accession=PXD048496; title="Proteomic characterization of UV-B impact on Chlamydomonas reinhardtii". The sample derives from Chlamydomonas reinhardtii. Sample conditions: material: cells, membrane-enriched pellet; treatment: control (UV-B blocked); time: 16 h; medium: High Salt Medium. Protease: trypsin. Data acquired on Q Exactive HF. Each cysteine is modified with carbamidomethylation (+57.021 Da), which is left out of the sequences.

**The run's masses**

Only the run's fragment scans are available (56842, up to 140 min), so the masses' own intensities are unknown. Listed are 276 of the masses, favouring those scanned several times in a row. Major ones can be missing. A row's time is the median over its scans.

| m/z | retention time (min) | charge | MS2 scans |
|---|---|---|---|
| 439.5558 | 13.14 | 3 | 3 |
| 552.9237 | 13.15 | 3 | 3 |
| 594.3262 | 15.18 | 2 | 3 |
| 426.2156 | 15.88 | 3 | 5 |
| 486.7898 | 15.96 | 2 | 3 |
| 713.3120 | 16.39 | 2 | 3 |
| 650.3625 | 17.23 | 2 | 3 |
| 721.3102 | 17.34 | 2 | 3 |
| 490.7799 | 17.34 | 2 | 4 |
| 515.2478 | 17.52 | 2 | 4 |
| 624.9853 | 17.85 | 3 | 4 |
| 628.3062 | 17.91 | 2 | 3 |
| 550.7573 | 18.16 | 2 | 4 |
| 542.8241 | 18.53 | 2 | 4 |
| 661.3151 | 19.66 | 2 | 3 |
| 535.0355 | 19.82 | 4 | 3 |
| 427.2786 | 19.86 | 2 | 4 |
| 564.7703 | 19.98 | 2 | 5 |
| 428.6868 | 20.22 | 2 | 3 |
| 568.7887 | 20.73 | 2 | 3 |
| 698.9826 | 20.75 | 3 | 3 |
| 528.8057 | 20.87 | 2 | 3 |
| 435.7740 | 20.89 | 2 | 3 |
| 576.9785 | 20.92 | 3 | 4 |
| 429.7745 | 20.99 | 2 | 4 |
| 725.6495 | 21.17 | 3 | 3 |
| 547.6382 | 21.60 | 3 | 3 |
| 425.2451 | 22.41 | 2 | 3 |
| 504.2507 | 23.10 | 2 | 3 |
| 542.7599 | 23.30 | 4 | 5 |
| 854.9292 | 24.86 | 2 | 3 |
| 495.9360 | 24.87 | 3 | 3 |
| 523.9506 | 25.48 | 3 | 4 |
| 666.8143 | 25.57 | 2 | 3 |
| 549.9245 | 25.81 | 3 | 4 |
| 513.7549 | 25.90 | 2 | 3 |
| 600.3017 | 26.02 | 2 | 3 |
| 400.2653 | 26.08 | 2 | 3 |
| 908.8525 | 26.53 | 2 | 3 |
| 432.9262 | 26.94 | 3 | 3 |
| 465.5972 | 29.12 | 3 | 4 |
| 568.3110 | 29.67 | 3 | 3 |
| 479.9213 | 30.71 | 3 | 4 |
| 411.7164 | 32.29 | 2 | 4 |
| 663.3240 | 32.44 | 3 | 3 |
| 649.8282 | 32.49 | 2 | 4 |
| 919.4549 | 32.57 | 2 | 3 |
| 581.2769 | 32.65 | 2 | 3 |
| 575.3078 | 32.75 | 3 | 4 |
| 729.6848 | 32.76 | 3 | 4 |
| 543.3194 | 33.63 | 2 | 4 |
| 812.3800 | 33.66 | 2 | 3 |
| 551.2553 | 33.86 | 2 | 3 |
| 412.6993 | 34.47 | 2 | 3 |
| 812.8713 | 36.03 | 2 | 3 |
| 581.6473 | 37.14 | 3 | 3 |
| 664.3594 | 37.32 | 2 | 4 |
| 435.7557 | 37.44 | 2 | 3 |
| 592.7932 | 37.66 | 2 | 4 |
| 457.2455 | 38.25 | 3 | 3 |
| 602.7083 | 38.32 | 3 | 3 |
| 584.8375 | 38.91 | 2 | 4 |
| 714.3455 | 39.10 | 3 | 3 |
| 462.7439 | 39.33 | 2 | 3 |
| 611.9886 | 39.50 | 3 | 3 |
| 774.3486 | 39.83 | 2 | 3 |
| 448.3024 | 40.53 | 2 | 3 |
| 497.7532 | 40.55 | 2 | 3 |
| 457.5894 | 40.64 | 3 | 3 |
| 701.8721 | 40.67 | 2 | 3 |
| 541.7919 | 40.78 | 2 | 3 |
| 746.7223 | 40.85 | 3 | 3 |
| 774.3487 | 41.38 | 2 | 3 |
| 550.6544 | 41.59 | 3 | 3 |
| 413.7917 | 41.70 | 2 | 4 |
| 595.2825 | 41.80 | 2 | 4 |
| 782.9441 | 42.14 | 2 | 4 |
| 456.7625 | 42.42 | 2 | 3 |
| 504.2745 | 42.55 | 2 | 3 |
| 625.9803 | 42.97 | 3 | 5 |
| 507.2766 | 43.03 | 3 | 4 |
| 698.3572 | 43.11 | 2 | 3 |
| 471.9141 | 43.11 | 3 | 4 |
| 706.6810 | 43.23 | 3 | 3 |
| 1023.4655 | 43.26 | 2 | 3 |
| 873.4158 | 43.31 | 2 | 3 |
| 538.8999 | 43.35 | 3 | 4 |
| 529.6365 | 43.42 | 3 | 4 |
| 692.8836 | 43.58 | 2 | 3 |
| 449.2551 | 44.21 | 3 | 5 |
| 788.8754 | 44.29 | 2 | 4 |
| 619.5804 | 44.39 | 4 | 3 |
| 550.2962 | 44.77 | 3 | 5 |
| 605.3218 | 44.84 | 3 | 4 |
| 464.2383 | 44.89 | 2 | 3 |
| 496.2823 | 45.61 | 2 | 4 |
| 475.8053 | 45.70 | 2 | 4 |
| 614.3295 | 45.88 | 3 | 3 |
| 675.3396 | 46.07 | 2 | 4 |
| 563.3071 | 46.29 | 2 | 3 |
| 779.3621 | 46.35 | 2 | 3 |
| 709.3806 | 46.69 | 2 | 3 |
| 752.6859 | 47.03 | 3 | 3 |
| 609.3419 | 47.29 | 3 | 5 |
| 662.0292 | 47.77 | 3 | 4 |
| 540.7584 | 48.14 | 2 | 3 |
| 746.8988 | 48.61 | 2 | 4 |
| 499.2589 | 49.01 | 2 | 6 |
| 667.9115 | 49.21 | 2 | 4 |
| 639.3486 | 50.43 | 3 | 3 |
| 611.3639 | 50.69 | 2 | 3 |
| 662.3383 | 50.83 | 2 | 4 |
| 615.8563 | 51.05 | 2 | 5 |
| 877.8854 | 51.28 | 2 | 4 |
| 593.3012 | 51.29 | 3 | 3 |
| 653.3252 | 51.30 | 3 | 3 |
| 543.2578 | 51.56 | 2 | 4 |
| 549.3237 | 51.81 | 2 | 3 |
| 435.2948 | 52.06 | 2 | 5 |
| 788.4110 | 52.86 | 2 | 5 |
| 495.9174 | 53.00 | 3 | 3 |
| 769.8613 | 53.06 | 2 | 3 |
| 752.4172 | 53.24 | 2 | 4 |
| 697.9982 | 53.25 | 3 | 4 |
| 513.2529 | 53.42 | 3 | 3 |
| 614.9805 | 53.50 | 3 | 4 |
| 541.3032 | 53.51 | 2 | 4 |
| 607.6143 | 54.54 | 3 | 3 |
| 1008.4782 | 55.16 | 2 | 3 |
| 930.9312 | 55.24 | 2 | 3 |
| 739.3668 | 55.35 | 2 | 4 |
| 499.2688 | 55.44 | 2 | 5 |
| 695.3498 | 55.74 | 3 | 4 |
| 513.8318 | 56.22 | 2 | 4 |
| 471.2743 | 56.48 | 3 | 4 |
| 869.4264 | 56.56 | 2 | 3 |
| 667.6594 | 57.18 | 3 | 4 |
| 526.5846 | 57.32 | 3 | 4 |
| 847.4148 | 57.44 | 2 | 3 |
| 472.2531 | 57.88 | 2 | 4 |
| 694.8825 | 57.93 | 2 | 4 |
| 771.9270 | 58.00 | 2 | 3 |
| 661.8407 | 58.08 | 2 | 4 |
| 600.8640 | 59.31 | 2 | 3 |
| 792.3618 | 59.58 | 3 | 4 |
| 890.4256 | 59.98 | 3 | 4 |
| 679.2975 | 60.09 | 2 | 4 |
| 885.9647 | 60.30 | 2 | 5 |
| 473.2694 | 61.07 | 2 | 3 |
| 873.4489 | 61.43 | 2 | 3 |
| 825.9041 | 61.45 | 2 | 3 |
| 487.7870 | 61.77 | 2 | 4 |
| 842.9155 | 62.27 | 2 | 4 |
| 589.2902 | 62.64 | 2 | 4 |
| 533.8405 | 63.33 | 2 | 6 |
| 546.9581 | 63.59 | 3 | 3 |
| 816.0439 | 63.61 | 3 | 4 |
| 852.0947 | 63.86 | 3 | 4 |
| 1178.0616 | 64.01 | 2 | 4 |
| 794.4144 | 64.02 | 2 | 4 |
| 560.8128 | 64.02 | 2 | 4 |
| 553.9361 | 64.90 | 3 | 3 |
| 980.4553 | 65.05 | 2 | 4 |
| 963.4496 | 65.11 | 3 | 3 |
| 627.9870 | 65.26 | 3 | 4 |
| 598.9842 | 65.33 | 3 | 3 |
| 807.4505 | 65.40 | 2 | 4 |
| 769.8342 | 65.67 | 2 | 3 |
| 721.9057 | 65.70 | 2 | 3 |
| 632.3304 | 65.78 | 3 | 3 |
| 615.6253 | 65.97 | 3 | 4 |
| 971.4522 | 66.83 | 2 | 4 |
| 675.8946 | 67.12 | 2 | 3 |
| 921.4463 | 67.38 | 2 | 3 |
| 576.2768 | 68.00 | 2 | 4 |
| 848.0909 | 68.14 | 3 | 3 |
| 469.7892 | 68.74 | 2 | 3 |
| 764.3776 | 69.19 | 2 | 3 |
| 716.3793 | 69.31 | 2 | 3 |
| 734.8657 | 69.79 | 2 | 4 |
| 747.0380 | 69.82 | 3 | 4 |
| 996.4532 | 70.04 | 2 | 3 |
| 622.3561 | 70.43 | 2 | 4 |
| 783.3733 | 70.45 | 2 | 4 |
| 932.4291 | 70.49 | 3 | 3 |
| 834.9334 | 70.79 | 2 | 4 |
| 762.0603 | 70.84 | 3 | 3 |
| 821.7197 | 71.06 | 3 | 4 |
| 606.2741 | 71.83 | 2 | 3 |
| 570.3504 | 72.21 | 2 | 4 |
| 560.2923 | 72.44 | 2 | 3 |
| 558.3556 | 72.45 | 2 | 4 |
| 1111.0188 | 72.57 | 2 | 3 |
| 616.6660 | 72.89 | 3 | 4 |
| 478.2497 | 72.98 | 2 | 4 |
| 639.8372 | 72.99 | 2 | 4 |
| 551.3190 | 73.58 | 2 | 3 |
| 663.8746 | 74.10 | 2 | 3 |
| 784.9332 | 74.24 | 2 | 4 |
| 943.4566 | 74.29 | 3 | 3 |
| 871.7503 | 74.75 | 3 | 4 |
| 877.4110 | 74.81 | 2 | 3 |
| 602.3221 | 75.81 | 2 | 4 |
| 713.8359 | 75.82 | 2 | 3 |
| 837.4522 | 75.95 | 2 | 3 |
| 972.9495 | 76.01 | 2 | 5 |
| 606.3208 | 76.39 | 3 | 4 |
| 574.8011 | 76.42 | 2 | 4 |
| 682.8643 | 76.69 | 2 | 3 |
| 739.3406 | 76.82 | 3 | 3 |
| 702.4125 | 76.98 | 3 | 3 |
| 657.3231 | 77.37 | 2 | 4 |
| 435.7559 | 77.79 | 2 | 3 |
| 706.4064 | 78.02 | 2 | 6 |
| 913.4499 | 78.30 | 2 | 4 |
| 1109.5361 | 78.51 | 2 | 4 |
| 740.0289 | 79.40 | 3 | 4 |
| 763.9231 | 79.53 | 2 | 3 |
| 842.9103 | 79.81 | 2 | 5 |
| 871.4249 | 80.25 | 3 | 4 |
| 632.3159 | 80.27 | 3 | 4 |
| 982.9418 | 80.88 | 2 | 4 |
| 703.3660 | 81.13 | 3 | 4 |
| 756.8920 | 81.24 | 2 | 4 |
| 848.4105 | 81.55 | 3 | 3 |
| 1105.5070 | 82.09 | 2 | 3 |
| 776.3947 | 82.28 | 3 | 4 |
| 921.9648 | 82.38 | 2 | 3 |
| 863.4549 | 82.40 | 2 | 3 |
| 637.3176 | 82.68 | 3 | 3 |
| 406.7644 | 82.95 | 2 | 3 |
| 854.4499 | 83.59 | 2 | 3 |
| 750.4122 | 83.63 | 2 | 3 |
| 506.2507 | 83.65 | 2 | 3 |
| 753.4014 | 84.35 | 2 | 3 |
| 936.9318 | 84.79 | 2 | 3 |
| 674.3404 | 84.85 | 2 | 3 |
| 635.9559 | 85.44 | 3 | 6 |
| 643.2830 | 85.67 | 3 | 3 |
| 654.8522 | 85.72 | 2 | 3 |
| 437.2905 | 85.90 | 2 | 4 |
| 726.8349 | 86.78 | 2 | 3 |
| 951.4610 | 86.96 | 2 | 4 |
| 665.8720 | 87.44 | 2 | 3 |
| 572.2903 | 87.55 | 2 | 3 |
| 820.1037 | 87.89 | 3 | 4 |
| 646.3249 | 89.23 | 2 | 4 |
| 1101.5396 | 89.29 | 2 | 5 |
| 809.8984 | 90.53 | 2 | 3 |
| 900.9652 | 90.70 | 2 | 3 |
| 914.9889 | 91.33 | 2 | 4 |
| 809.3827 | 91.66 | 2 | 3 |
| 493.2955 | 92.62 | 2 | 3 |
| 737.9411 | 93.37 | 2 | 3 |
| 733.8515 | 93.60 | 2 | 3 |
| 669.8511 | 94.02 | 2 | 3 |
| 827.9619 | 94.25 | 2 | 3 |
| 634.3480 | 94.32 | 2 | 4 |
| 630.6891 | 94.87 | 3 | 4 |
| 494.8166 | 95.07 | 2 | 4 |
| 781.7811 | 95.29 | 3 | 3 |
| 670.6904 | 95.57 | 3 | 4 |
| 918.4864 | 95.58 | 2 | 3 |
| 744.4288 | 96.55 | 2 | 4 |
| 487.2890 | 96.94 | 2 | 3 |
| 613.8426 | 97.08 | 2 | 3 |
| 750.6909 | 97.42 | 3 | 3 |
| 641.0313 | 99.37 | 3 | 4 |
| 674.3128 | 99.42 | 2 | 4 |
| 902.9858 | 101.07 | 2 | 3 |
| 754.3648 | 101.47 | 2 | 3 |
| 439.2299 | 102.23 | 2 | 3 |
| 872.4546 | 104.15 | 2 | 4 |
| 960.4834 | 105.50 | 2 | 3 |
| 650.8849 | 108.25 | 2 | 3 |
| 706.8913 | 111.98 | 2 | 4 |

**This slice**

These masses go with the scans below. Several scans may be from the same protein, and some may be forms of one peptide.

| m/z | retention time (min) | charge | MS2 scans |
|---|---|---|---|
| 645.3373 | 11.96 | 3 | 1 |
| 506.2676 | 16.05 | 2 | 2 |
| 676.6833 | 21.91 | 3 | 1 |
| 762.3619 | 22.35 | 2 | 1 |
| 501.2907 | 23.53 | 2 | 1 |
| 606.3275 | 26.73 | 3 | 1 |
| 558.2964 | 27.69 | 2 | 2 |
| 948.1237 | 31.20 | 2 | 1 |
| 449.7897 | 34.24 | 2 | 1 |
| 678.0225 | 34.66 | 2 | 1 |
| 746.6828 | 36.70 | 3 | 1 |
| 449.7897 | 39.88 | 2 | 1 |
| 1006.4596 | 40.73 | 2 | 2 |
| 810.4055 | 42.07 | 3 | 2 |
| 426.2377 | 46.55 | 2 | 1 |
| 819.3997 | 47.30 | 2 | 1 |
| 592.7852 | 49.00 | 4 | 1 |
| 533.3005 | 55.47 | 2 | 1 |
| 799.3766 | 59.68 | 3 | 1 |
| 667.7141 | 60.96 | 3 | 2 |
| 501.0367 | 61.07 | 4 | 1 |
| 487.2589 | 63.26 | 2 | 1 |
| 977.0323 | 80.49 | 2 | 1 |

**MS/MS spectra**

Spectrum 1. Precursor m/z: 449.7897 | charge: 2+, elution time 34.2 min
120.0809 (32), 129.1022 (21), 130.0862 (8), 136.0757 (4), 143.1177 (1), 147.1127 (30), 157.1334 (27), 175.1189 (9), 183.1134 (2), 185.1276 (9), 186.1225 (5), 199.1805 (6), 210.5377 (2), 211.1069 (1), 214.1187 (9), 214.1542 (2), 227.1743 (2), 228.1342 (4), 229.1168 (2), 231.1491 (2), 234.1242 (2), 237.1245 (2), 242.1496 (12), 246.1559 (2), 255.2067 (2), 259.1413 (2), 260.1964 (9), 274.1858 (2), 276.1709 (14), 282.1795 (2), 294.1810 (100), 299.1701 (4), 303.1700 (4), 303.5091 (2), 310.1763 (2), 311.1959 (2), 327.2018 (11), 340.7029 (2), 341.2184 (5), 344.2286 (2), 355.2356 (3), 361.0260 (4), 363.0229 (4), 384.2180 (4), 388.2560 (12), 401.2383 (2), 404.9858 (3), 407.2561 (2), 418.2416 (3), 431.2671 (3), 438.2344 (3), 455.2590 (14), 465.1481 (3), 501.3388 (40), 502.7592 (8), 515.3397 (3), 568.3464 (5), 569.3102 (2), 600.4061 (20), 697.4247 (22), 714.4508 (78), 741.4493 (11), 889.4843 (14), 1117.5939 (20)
Ions assigned:
147.1127: y1
260.1964: y2
388.2560: y3
501.3388: y4
600.4061: y5
714.4508: y6
185.1276: b2
299.1701: b3
129.1022: y1-H2O
130.0862: y1-NH3
697.4247: y6-NH3
157.1334: a2
186.1225: int NV-CO
214.1187: int NV
214.1542: int LQ-CO
228.1342: int LN
242.1496: int LQ
327.2018: int LNV
341.2184: int VLQ
355.2356: int LQI
455.2590: int NVLQ
Top hit: ALNVLQIK, secure, 99%
Source protein: Uncharacterized protein (CHLRE_06g281150v5, A0A2K3DPN0)

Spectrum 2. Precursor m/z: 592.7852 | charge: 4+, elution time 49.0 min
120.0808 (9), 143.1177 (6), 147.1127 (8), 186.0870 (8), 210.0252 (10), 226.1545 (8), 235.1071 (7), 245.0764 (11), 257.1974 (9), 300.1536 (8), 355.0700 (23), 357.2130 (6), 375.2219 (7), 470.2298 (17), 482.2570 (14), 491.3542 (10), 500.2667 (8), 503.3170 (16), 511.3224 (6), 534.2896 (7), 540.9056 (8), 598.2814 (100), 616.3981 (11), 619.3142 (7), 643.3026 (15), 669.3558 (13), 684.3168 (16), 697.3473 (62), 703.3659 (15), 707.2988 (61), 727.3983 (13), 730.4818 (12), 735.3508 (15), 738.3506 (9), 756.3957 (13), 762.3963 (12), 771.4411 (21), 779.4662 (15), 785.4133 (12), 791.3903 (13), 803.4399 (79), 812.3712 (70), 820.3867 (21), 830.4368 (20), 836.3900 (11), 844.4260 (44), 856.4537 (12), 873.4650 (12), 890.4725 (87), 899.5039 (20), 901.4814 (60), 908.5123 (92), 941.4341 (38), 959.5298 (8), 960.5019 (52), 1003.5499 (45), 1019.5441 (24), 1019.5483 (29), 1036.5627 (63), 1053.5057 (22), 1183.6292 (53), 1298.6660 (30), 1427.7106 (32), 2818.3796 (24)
Ions assigned:
147.1127: y1
375.2219: y3
503.3170: y4
616.3981: y5
779.4662: y6
908.5123: y7
1036.5627: y8
1183.6292: y9
1298.6660: y10
1427.7106: y11
836.3900: y13²⁺
598.2814: b6
697.3473: b7
812.3712: b8
941.4341: b9
357.2130: y3-H2O
1019.5441: y8-NH3
669.3558: a7
226.1545: int PK
245.0764: int ED
534.2896: int EYLK
684.3168: int PKEDVD
120.0808: imm. F
Top hit: AGPKEDVDEEDFQEYLKEVK, secure, 99%
Source protein: Sigma 54 modulation/S30EA ribosomal protein C-terminal domain-containing protein (CHLRE_05g237450v5, A0A2K3DSW0)

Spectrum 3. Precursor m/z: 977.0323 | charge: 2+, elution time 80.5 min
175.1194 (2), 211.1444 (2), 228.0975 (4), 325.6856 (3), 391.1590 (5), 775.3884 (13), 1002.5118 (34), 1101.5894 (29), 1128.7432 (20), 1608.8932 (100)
Ions assigned:
175.1194: y1
775.3884: y8
1002.5118: y11
1101.5894: y12
1608.8932: y17
228.0975: b3-H2O
211.1444: int PL
Top hit: SGTVPTPLVVGLGAACAVAGR, probable, 90%
Source protein: cysteine desulfurase (CHLRE_02g146250v5, A0A2K3E3W0)

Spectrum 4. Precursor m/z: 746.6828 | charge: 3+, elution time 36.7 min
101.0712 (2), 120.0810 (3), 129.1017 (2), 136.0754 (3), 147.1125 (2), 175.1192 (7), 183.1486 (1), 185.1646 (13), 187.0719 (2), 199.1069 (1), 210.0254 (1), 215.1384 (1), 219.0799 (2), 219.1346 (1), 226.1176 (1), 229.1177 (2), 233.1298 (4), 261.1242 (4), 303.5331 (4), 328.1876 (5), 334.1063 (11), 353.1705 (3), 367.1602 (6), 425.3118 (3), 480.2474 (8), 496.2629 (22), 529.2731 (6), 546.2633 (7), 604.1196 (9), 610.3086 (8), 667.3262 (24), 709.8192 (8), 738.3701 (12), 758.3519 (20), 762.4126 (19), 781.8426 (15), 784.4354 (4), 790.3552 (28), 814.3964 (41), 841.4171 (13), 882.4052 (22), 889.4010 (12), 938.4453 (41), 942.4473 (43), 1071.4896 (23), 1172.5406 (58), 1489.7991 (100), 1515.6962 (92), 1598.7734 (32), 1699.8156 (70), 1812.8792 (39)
Ions assigned:
175.1192: y1
496.2629: y4
610.3086: y5
667.3262: y6
814.3964: y7
942.4473: y8
1071.4896: y9
1172.5406: y10
790.3552: y13²⁺
328.1876: b3
546.2633: b5
1515.6962: y13-CH4SO
758.3519: y13-CH4SO²⁺
781.8426: y13-NH3²⁺
185.1646: a2
334.1063: int DAM(+15.99)
101.0712: imm. Q
120.0810: imm. F
136.0754: imm. Y
Top hit: VIDAM(+15.99)LPYM(+15.99)TEQFGNPHSR, secure, 99%
Source protein: cysteine desulfurase (CHLRE_02g146250v5, A0A2K3E3W0)

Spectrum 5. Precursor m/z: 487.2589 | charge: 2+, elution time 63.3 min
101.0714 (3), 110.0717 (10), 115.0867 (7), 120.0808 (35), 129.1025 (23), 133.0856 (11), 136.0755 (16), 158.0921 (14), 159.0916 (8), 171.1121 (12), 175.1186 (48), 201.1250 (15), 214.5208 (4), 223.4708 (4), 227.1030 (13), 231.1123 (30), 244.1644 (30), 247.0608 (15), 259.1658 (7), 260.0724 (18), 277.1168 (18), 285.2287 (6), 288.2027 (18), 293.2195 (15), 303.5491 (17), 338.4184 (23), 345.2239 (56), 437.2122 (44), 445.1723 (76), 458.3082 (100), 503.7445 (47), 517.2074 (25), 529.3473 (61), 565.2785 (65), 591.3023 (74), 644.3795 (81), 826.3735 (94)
Ions assigned:
175.1186: y1
288.2027: y2
345.2239: y3
458.3082: y4
529.3473: y5
445.1723: b4
158.0921: y1-NH3
231.1123: a2
171.1121: int LG
101.0714: imm. Q
120.0808: imm. F
Top hit: (-17.03)-QFADALGIR, secure, 99%
Source protein: Amine oxidase domain-containing protein (CHLRE_13g587500v5, A0A2K3D0T7)

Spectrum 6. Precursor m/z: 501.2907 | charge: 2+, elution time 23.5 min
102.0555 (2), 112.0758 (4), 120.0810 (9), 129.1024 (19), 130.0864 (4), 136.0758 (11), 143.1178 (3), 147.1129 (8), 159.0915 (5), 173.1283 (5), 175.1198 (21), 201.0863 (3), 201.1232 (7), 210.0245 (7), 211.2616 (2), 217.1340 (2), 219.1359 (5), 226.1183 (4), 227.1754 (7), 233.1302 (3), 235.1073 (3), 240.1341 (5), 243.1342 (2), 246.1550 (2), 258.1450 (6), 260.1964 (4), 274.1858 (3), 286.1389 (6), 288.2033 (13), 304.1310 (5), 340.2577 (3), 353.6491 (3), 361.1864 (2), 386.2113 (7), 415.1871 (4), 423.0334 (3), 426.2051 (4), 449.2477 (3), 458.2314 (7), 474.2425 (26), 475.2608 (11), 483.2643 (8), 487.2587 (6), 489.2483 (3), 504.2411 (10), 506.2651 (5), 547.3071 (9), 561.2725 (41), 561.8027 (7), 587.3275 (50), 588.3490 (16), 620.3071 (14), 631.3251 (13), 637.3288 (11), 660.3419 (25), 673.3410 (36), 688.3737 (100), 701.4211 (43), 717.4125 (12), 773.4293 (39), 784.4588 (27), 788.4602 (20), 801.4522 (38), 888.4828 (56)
Ions assigned:
175.1198: y1
474.2425: y4
587.3275: y5
688.3737: y6
801.4522: y7
888.4828: y8
201.1232: b2
173.1283: a2
Top hit: LSITLNANR, secure, 99%
Source protein: Small nuclear ribonucleoprotein G (CHLRE_13g566050v5, A8HRS8)

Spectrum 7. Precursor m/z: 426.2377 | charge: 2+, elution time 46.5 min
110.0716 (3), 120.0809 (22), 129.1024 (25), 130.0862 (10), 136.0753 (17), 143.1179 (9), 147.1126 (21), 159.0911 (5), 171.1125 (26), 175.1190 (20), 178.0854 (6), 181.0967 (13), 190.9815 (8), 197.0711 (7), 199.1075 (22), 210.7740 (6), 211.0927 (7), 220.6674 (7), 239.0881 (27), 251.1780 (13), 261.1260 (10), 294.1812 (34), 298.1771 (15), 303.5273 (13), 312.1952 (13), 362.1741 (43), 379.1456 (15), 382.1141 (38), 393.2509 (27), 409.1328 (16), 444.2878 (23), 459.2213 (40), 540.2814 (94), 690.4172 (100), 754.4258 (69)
Ions assigned:
147.1126: y1
294.1812: y2
393.2509: y3
540.2814: y4
754.4258: y6
199.1075: b2
312.1952: b3
459.2213: b4
129.1024: y1-H2O
130.0862: y1-NH3
690.4172: y6-CH4SO
181.0967: b2-H2O
171.1125: a2
261.1260: int IM(+15.99)
362.1741: int TIM(+15.99)
120.0809: imm. F
Top hit: PTIM(+15.99)VFK, secure, 99%
Source protein: Thioredoxin M-type, chloroplastic (TRXM, P23400)

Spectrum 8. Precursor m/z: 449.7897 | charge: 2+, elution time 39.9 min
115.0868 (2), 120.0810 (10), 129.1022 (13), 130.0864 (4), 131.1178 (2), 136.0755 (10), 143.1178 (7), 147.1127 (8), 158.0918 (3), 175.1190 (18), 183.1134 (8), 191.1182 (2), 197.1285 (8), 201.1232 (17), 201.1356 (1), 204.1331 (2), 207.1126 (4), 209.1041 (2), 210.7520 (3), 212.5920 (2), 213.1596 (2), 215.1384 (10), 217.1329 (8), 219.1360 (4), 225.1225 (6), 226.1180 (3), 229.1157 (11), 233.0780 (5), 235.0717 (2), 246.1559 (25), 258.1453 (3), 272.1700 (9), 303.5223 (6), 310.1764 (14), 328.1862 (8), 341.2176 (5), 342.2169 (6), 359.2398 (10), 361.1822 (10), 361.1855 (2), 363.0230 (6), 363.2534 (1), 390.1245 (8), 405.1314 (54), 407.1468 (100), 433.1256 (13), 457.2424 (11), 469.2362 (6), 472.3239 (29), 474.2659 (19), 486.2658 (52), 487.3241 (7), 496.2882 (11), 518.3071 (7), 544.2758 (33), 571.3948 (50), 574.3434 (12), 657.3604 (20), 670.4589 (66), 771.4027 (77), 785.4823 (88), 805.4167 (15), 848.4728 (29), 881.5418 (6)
Ions assigned:
175.1190: y1
246.1559: y2
359.2398: y3
472.3239: y4
571.3948: y5
670.4589: y6
785.4823: y7
229.1157: b2
328.1862: b3
158.0918: y1-NH3
342.2169: y3-NH3
310.1764: b3-H2O
201.1232: a2
Top hit: IDVVILAR, secure, 99%
Source protein: ACT domain-containing protein (CHLRE_10g430450v5, A0A2K3D9U1)

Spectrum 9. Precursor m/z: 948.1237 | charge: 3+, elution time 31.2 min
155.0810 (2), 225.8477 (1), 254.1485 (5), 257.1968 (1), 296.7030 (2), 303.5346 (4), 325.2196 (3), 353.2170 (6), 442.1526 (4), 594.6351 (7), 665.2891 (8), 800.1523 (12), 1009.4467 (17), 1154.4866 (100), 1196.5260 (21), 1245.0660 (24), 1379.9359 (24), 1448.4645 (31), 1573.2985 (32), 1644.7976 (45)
Ions assigned:
1154.4866: y10
1245.0660: y24²⁺
254.1485: b3
353.2170: b4
325.2196: a4
155.0810: int PG
Top hit: VPGVVATTVGYTGGADKNPNYDSVCSGR isolated at M+1, uncertain, 60%
Source protein: peptide-methionine (S)-S-oxide reductase (CHLRE_08g380300v5, A0A2K3DI00), if the peptide is right

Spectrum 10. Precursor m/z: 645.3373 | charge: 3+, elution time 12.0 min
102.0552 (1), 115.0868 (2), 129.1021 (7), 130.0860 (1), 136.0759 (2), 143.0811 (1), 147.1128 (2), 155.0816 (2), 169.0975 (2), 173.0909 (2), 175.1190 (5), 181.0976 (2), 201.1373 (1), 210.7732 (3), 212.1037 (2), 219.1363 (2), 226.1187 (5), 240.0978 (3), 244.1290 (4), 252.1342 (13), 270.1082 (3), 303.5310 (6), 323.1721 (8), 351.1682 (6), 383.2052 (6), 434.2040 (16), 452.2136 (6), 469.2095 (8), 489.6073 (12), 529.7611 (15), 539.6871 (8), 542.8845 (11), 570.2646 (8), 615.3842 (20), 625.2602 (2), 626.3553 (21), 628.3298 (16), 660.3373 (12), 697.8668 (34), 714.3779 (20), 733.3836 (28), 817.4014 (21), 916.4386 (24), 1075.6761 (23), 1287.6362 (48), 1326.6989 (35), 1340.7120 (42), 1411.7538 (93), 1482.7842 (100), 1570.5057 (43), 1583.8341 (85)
Ions assigned:
175.1190: y1
1340.7120: y13
1411.7538: y14
1482.7842: y15
1583.8341: y16
351.1682: b4
452.2136: b5
697.8668: y14-NH3²⁺
733.3836: y15-NH3²⁺
434.2040: b5-H2O
181.0976: a2
252.1342: a3
323.1721: a4
115.0868: int AA-CO
143.0811: int AA
155.0816: int PG
169.0975: int PA
173.0909: int AT
226.1187: int AAT-H2O
244.1290: int AAT
Top hit: (-17.03)-QPAATAAATTQGSRPGRPGR, probable, 90%
Source protein: Uncharacterized protein (CHLRE_06g255950v5, A0A2K3DMD4)

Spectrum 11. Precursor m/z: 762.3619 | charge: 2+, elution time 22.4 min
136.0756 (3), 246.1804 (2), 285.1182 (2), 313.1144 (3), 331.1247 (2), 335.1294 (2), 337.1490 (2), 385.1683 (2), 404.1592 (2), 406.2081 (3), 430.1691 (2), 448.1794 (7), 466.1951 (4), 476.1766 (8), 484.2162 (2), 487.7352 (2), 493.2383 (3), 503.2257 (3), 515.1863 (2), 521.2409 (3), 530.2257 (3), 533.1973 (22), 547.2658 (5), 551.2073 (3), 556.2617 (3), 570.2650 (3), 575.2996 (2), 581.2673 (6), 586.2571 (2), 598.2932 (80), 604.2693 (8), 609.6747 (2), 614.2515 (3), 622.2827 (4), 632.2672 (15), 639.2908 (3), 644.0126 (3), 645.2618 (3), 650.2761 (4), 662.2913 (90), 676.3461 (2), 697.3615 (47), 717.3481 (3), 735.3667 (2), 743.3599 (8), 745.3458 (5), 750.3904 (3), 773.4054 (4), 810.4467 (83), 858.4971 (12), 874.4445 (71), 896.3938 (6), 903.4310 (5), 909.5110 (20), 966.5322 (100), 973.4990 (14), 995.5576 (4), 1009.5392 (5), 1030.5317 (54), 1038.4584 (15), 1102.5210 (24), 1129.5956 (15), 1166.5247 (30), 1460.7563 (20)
Ions assigned:
662.2913: y5
874.4445: y7
1030.5317: y9
331.1247: b4
551.2073: b6
650.2761: b7
598.2932: y5-CH4SO
645.2618: y5-NH3
697.3615: y6-CH4SO
810.4467: y7-CH4SO
909.5110: y8-CH4SO
966.5322: y9-CH4SO
1129.5956: y10-CH4SO
313.1144: b4-H2O
476.1766: b5-H2O
533.1973: b6-H2O
632.2672: b7-H2O
745.3458: b8-H2O
622.2827: a7
136.0756: imm. Y
Top hit: ESGGYGVIVPQM(+15.99)RD, probable, 90%
Source protein: Sigma 54 modulation/S30EA ribosomal protein C-terminal domain-containing protein (CHLRE_05g237450v5, A0A2K3DSW0)

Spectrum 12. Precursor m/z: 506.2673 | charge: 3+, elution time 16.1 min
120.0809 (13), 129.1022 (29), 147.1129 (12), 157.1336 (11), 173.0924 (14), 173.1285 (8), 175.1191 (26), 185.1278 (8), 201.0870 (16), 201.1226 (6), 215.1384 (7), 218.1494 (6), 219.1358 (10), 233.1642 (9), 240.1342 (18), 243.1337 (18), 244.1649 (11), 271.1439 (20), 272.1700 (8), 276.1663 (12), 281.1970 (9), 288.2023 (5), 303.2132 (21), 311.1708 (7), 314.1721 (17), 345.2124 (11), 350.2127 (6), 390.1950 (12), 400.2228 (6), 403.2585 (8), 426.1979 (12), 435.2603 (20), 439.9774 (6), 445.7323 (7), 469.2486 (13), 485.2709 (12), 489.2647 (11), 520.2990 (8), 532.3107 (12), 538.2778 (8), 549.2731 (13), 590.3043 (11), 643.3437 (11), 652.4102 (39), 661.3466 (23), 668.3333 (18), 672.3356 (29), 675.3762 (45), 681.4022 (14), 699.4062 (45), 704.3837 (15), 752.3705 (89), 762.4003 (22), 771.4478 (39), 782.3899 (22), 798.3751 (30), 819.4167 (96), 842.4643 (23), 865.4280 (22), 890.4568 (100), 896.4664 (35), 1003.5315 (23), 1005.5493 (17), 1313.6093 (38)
Ions assigned:
147.1129: y1
218.1494: y2
403.2585: y4
532.3107: y5
661.3466: y6
762.4003: y7
819.4167: y8
890.4568: y9
445.7323: y9²⁺
1003.5315: y10
201.0870: b2
314.1721: b3
129.1022: y1-H2O
201.1226: y2-NH3
643.3437: y6-H2O
173.0924: a2
Top hit: AELEALAGTEEGKAK, secure, 99%
Source protein: Ribosomal RNA-processing protein 14/surfeit locus protein 6 C-terminal domain-containing protein (CHLRE_02g082300v5, A0A2K3E0K0)

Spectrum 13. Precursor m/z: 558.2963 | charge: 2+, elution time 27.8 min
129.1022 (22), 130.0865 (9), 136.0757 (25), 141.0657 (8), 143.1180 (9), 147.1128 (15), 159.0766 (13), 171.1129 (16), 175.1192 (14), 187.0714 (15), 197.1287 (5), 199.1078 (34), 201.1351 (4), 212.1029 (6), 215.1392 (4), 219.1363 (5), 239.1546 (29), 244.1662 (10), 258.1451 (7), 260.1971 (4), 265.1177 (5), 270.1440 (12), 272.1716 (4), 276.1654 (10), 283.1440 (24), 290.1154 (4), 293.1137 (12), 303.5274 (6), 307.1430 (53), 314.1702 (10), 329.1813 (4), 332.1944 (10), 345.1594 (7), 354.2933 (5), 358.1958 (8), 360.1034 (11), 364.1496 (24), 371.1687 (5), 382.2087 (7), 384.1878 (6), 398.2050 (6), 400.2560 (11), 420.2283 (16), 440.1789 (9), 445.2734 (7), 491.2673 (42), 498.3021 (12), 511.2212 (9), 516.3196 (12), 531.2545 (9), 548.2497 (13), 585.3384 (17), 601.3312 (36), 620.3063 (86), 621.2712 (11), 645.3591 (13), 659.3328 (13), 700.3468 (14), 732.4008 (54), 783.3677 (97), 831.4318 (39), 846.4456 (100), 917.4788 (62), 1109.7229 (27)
Ions assigned:
147.1128: y1
260.1971: y2
498.3021: y4
585.3384: y5
732.4008: y6
846.4456: y7
917.4788: y8
199.1078: b2
270.1440: b3
384.1878: b4
531.2545: b5
129.1022: y1-H2O
130.0865: y1-NH3
358.1958: y6-NH3²⁺
171.1129: a2
Top hit: (+27.99)-AVANFSHTLK, favoured, 80%
Source protein: Sigma 54 modulation/S30EA ribosomal protein C-terminal domain-containing protein (CHLRE_05g237450v5, A0A2K3DSW0), if the peptide is right

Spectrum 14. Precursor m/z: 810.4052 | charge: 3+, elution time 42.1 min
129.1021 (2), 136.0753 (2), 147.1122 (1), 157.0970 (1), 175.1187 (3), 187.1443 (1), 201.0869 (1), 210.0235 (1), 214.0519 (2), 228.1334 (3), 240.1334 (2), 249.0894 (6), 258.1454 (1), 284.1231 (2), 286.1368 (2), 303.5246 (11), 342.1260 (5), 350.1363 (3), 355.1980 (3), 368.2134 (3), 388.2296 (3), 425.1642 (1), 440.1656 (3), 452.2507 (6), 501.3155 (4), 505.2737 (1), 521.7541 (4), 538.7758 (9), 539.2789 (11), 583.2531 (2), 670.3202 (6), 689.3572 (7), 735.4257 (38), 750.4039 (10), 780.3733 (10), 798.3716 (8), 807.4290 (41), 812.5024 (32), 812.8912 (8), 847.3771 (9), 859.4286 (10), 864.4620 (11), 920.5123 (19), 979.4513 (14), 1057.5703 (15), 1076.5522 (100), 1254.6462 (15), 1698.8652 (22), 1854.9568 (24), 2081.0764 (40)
Ions assigned:
175.1187: y1
388.2296: y4
501.3155: y5
735.4257: y7
368.2134: y7²⁺
864.4620: y8
1076.5522: y10
538.7758: y10²⁺
228.1334: b3
798.3716: b9
201.0869: int AE
342.1260: int PDE
539.2789: y10²⁺ 13C
Top hit: LGGGGQQAEILDVDPDEPHIAAAR, probable, 90%
Source protein: Amine oxidase domain-containing protein (CHLRE_13g587500v5, A0A2K3D0T7)

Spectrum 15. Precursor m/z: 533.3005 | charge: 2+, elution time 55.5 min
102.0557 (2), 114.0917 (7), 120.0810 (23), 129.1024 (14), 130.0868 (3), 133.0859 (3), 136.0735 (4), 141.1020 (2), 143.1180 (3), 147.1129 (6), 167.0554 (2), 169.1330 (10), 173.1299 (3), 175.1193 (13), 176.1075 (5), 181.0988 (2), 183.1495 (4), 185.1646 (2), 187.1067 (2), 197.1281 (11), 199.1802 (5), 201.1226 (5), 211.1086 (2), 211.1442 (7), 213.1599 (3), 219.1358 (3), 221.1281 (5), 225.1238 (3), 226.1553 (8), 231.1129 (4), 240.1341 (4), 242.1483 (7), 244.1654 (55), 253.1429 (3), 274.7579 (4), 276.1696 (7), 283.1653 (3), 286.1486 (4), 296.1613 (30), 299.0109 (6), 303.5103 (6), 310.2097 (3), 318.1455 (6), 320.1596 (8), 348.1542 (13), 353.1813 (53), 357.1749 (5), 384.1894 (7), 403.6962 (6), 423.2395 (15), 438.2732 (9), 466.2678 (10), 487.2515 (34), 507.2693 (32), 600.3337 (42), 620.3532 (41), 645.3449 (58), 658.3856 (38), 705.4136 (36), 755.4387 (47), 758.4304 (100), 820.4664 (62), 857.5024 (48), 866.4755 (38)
Ions assigned:
147.1129: y1
244.1654: y2
487.2515: y5
600.3337: y6
225.1238: b2
296.1613: b3
353.1813: b4
466.2678: b5
129.1024: y1-H2O
130.0868: y1-NH3
226.1553: y2-H2O
197.1281: a2
438.2732: a5
242.1483: int IAG
357.1749: int IGAD
Top hit: (-17.03)-QIAGLIGADPK, secure, 99%
Source protein: cysteine desulfurase (CHLRE_02g146250v5, A0A2K3E3W0)

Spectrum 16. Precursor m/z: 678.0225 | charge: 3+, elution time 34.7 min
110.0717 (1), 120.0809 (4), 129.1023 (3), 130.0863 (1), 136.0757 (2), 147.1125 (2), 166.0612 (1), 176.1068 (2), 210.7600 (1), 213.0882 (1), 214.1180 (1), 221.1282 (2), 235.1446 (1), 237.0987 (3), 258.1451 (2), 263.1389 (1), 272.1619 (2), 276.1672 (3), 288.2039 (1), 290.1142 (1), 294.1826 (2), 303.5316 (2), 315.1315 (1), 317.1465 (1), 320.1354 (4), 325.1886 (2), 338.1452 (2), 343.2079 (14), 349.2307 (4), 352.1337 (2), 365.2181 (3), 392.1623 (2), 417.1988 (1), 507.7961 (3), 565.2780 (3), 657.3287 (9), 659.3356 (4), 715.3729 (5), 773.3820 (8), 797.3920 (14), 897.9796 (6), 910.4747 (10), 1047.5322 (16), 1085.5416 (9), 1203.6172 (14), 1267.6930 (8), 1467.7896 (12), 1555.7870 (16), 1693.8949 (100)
Ions assigned:
343.2079: y3
797.3920: y8
910.4747: y9
1047.5322: y10
1203.6172: y12
272.1619: b3
657.3287: y13-H2O²⁺
1555.7870: y15-NH3
317.1465: int TSQ
110.0717: imm. H
Top hit: TGITSQLQGVHLNGPADPAR, probable, 90%
Source protein: cysteine desulfurase (CHLRE_02g146250v5, A0A2K3E3W0)

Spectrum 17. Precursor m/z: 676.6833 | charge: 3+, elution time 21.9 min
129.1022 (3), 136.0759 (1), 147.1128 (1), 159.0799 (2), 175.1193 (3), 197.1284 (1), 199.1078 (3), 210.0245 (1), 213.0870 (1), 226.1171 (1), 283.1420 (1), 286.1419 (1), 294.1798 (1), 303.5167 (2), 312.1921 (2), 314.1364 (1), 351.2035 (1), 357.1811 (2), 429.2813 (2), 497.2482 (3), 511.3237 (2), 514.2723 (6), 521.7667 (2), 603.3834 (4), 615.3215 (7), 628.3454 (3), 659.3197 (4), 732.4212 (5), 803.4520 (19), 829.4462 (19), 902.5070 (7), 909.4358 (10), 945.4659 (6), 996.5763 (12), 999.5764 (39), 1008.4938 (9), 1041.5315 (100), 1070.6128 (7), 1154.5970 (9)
Ions assigned:
175.1193: y1
603.3834: y5
732.4212: y6
803.4520: y7
999.5764: y9
1070.6128: y10
829.4462: y15²⁺
Top hit: GAGGQDSEQKAPVAETLTLR, probable, 90%
Source protein: Flagellar-associated protein (CHLRE_02g095110v5, A8JEJ6)

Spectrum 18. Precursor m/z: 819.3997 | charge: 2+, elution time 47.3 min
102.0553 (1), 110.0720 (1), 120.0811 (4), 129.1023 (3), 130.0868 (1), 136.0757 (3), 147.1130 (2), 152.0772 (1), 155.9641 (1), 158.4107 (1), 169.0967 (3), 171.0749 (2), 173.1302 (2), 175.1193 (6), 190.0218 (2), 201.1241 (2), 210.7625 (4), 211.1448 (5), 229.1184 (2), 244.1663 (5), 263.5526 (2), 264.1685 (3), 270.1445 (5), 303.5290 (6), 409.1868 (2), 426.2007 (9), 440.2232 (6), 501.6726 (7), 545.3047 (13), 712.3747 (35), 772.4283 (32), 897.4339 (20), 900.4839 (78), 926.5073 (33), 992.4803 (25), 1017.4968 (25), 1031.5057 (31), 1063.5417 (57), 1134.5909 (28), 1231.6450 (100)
Ions assigned:
175.1193: y1
772.4283: y8
900.4839: y9
1063.5417: y10
1134.5909: y11
1231.6450: y12
169.0967: int PA
102.0553: imm. E
120.0811: imm. F
136.0757: imm. Y
Top hit: FGSDPAYQAALEAAAR, probable, 90%
Source protein: RNB domain-containing protein (CHLRE_03g208100v5, A0A2K3DYW2)

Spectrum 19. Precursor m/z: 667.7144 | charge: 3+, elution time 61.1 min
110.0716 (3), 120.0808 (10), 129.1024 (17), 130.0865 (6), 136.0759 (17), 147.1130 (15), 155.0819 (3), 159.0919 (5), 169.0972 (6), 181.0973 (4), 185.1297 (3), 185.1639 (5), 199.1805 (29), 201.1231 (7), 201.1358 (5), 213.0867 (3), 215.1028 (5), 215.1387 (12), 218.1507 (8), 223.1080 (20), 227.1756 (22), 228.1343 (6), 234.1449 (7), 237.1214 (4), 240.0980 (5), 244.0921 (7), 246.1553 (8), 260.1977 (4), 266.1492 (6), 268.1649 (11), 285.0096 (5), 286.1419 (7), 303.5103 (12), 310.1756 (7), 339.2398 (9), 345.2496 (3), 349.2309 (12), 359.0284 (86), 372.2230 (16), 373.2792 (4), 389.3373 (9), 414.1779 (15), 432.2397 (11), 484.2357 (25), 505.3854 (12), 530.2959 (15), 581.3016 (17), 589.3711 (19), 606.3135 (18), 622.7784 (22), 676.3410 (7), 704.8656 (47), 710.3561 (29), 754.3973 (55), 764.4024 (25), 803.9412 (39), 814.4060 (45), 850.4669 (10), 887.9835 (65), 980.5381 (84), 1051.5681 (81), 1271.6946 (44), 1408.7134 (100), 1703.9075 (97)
Ions assigned:
147.1130: y1
260.1977: y2
980.5381: y8
1051.5681: y9
1408.7134: y12
704.8656: y12²⁺
754.3973: y13²⁺
803.9412: y14²⁺
1703.9075: y15
887.9835: y16²⁺
227.1756: b2
129.1024: y1-H2O
130.0865: y1-NH3
199.1805: a2
169.0972: int AP
185.1297: int IA
215.1028: int VD
268.1649: int APV
372.2230: int KDK
136.0759: imm. Y
Top hit: IIAPVVDEIAGEYKDKLK, secure, 99%
Source protein: Thioredoxin M-type, chloroplastic (TRXM, P23400)

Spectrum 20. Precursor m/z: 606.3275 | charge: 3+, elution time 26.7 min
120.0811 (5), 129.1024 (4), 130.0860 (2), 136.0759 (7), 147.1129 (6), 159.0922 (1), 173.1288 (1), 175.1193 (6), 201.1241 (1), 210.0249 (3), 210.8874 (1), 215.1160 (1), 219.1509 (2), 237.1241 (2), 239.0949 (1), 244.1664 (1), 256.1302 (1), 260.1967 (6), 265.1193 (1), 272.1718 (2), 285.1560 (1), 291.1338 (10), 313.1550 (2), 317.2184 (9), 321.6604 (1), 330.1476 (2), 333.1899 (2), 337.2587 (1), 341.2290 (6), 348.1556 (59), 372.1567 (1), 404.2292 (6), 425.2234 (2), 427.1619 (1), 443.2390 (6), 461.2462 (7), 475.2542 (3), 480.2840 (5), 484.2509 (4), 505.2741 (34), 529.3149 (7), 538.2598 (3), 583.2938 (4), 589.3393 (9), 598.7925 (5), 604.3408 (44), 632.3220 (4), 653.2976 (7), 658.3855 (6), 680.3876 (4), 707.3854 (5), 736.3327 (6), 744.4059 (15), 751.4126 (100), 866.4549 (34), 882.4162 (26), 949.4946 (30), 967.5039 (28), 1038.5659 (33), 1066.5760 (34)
Ions assigned:
175.1193: y1
333.1899: y3
404.2292: y4
505.2741: y5
604.3408: y6
341.2290: b3
680.3876: b7
751.4126: b8
866.4549: b9
967.5039: b10
484.2509: b10²⁺
1066.5760: b11
707.3854: b14²⁺
215.1160: y2-NH3
425.2234: b9-NH3²⁺
949.4946: b10-H2O
475.2542: b10-H2O²⁺
173.1288: int TV-CO
201.1241: int TV
120.0811: imm. F
Top hit: ALRPGQGADTVFVTATGR, secure, 99%
Source protein: GCVT N-terminal domain-containing protein (CHLRE_12g552850v5, A0A2K3D614)

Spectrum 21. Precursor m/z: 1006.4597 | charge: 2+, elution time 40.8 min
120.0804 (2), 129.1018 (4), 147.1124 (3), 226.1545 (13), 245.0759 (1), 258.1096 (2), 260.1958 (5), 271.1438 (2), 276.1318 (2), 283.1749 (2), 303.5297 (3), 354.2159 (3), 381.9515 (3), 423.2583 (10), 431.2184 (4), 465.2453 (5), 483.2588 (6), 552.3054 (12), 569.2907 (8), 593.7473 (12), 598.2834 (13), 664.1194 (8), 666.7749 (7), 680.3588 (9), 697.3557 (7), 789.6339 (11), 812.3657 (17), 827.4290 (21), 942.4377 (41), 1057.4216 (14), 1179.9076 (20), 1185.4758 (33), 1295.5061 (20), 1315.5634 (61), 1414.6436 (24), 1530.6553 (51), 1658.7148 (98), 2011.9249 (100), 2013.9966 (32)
Against scan 2, this peptide measures about 356.21 Da lighter. Shared peaks include scan 2's b6, b7, b8 and y1. Shifted by that mass: scan 2's y5 to 260.1958 (y2 here), y6 to 423.2583 (y3 here), y7 to 552.3054 (y4 here), y8 to 680.3588 (y5 here), y9 to 827.4290 (y6 here).
Ions assigned:
147.1124: y1
260.1958: y2
423.2583: y3
552.3054: y4
680.3588: y5
827.4290: y6
1315.5634: y10
1414.6436: y11
1658.7148: y13
942.4377: y15²⁺
354.2159: b4
483.2588: b5
598.2834: b6
697.3557: b7
812.3657: b8
1185.4758: b11
666.7749: b12²⁺
129.1018: y1-H2O
465.2453: b5-H2O
226.1545: int PK
245.0759: int ED
258.1096: int QE
276.1318: int FQ
283.1749: int GPK
569.2907: int PKEDV
120.0804: imm. F
Top hit: AGPKEDVDEEDFQEYLK, secure, 99%
Source protein: Sigma 54 modulation/S30EA ribosomal protein C-terminal domain-containing protein (CHLRE_05g237450v5, A0A2K3DSW0)

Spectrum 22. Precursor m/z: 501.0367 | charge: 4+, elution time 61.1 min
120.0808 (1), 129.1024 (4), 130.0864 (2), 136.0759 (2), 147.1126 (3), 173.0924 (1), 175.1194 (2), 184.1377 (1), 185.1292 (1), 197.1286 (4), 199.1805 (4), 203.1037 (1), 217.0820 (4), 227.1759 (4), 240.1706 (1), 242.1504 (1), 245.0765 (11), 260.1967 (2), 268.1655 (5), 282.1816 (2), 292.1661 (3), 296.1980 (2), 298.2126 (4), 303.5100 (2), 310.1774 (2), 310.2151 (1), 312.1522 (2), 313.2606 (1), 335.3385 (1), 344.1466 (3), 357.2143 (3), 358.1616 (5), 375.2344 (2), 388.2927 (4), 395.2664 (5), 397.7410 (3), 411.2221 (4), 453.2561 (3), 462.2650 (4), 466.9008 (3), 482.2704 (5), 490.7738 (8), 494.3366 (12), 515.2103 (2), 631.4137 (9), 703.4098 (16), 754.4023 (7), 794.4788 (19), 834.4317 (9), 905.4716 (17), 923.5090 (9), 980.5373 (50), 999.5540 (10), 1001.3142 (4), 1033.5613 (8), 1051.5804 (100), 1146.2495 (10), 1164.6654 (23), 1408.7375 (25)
Same neutral mass as scan 19, at another charge and at about the same time. Recurring here: scan 19's b2, y1, y2, y8, y9, y12 and y13²⁺.
Ions assigned:
147.1126: y1
260.1967: y2
388.2927: y3
631.4137: y5
794.4788: y6
397.7410: y6²⁺
923.5090: y7
462.2650: y7²⁺
980.5373: y8
490.7738: y8²⁺
1051.5804: y9
1164.6654: y10
1408.7375: y12
754.4023: y13²⁺
227.1759: b2
298.2126: b3
395.2664: b4
494.3366: b5
129.1024: y1-H2O
130.0864: y1-NH3
453.2561: y7-H2O²⁺
1033.5613: y9-H2O
199.1805: a2
185.1292: int IA
197.1286: int PV
217.0820: int DE-CO
242.1504: int IAG
245.0765: int DE
268.1655: int APV
282.1816: int IAP
292.1661: int YK
296.1980: int PVV
344.1466: int VDE
357.2143: int DKL
358.1616: int DEI
411.2221: int PVVD
136.0759: imm. Y
Top hit: IIAPVVDEIAGEYKDKLK, secure, 99%
Source protein: Thioredoxin M-type, chloroplastic (TRXM, P23400)

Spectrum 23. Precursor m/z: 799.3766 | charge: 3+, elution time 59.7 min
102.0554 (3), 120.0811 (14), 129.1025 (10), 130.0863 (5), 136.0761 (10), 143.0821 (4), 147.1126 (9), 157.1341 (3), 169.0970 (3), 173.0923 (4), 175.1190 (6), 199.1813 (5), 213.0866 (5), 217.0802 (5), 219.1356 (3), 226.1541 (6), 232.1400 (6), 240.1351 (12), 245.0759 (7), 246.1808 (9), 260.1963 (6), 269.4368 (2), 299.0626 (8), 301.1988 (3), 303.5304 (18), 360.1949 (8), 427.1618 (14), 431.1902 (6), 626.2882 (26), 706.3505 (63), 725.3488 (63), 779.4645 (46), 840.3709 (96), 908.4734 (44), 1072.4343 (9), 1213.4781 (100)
Ions assigned:
147.1126: y1
246.1808: y2
779.4645: y6
725.3488: b7
840.3709: b8
1213.4781: b11
129.1025: y1-H2O
130.0863: y1-NH3
217.0802: int ED-CO
226.1541: int PK
245.0759: int ED
102.0554: imm. E
120.0811: imm. F
136.0761: imm. Y
Top hit: (+27.99)-AGPKEDVDEEDFQEYLKEVK, outside chance, 35%
Source protein: Sigma 54 modulation/S30EA ribosomal protein C-terminal domain-containing protein (CHLRE_05g237450v5, A0A2K3DSW0), if the peptide is right

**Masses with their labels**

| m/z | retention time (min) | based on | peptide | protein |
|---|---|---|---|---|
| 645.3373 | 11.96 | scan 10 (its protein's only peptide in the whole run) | (-17.03)-QPAATAAATTQGSRPGRPGR | Uncharacterized protein (A0A2K3DMD4) (rests on one peptide) |
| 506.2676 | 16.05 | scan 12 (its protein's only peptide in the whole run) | AELEALAGTEEGKAK | Ribosomal RNA-processing protein 14/surfeit locus protein 6 C-terminal domain-containing protein (A0A2K3E0K0) (rests on one peptide) |
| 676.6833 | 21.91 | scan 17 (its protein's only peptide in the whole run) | GAGGQDSEQKAPVAETLTLR | Flagellar-associated protein (A8JEJ6) (rests on one peptide) |
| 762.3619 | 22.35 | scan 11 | ESGGYGVIVPQM(+15.99)RD | Sigma 54 modulation/S30EA ribosomal protein C-terminal domain-containing protein (A0A2K3DSW0) |
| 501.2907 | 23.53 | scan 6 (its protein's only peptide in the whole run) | LSITLNANR | Small nuclear ribonucleoprotein G (A8HRS8) (rests on one peptide) |
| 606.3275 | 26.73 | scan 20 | ALRPGQGADTVFVTATGR | GCVT N-terminal domain-containing protein (A0A2K3D614) |
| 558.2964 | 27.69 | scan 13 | (+27.99)-AVANFSHTLK (uncertain) | Sigma 54 modulation/S30EA ribosomal protein C-terminal domain-containing protein (A0A2K3DSW0), if the peptide is right |
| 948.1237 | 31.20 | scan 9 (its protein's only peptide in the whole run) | VPGVVATTVGYTGGADKNPNYDSVCSGR isolated at M+1 (uncertain) | peptide-methionine (S)-S-oxide reductase (A0A2K3DI00), if the peptide is right (rests on one peptide) |
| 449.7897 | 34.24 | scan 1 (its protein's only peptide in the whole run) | ALNVLQIK | Uncharacterized protein (A0A2K3DPN0) (rests on one peptide) |
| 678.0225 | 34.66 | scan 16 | TGITSQLQGVHLNGPADPAR | cysteine desulfurase (A0A2K3E3W0) |
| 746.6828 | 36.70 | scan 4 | VIDAM(+15.99)LPYM(+15.99)TEQFGNPHSR | cysteine desulfurase (A0A2K3E3W0) |
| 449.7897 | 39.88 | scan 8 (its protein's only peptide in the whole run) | IDVVILAR | ACT domain-containing protein (A0A2K3D9U1) (rests on one peptide) |
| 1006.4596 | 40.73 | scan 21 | AGPKEDVDEEDFQEYLK | Sigma 54 modulation/S30EA ribosomal protein C-terminal domain-containing protein (A0A2K3DSW0) |
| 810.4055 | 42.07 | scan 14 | LGGGGQQAEILDVDPDEPHIAAAR | Amine oxidase domain-containing protein (A0A2K3D0T7) |
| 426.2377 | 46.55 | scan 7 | PTIM(+15.99)VFK | TRXM |
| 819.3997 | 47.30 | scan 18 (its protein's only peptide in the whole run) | FGSDPAYQAALEAAAR | RNB domain-containing protein (A0A2K3DYW2) (rests on one peptide) |
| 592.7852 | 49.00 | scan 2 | AGPKEDVDEEDFQEYLKEVK | Sigma 54 modulation/S30EA ribosomal protein C-terminal domain-containing protein (A0A2K3DSW0) |
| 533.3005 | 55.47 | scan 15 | (-17.03)-QIAGLIGADPK | cysteine desulfurase (A0A2K3E3W0) |
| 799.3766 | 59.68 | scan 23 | (+27.99)-AGPKEDVDEEDFQEYLKEVK (only a guess) | Sigma 54 modulation/S30EA ribosomal protein C-terminal domain-containing protein (A0A2K3DSW0), if the peptide is right |
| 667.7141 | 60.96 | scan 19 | IIAPVVDEIAGEYKDKLK | TRXM |
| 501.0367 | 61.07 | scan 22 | IIAPVVDEIAGEYKDKLK | TRXM |
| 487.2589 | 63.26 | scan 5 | (-17.03)-QFADALGIR | Amine oxidase domain-containing protein (A0A2K3D0T7) |
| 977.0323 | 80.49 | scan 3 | SGTVPTPLVVGLGAACAVAGR | cysteine desulfurase (A0A2K3E3W0) |

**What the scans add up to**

- Scans 2, 11 and 21: 3 peptides of Sigma 54 modulation/S30EA ribosomal protein C-terminal domain-containing protein (CHLRE_05g237450v5, A0A2K3DSW0). These scans cover residues 181-200 and 272-285 of its 285 residues. Scans 13 and 23 may belong here too.
- Scans 3, 4, 15 and 16: 4 peptides of cysteine desulfurase (CHLRE_02g146250v5, A0A2K3E3W0). These scans cover residues 78-96, 114-124, 298-318 and 336-355 of its 464 residues.
- Scans 5 and 14: 2 peptides of Amine oxidase domain-containing protein (CHLRE_13g587500v5, A0A2K3D0T7). These scans cover residues 555-578 and 586-594 of its 598 residues.
- Scans 7, 19 and 22: 2 peptides of Thioredoxin M-type, chloroplastic (TRXM, P23400). These scans cover residues 69-86 and 108-114 of its 140 residues.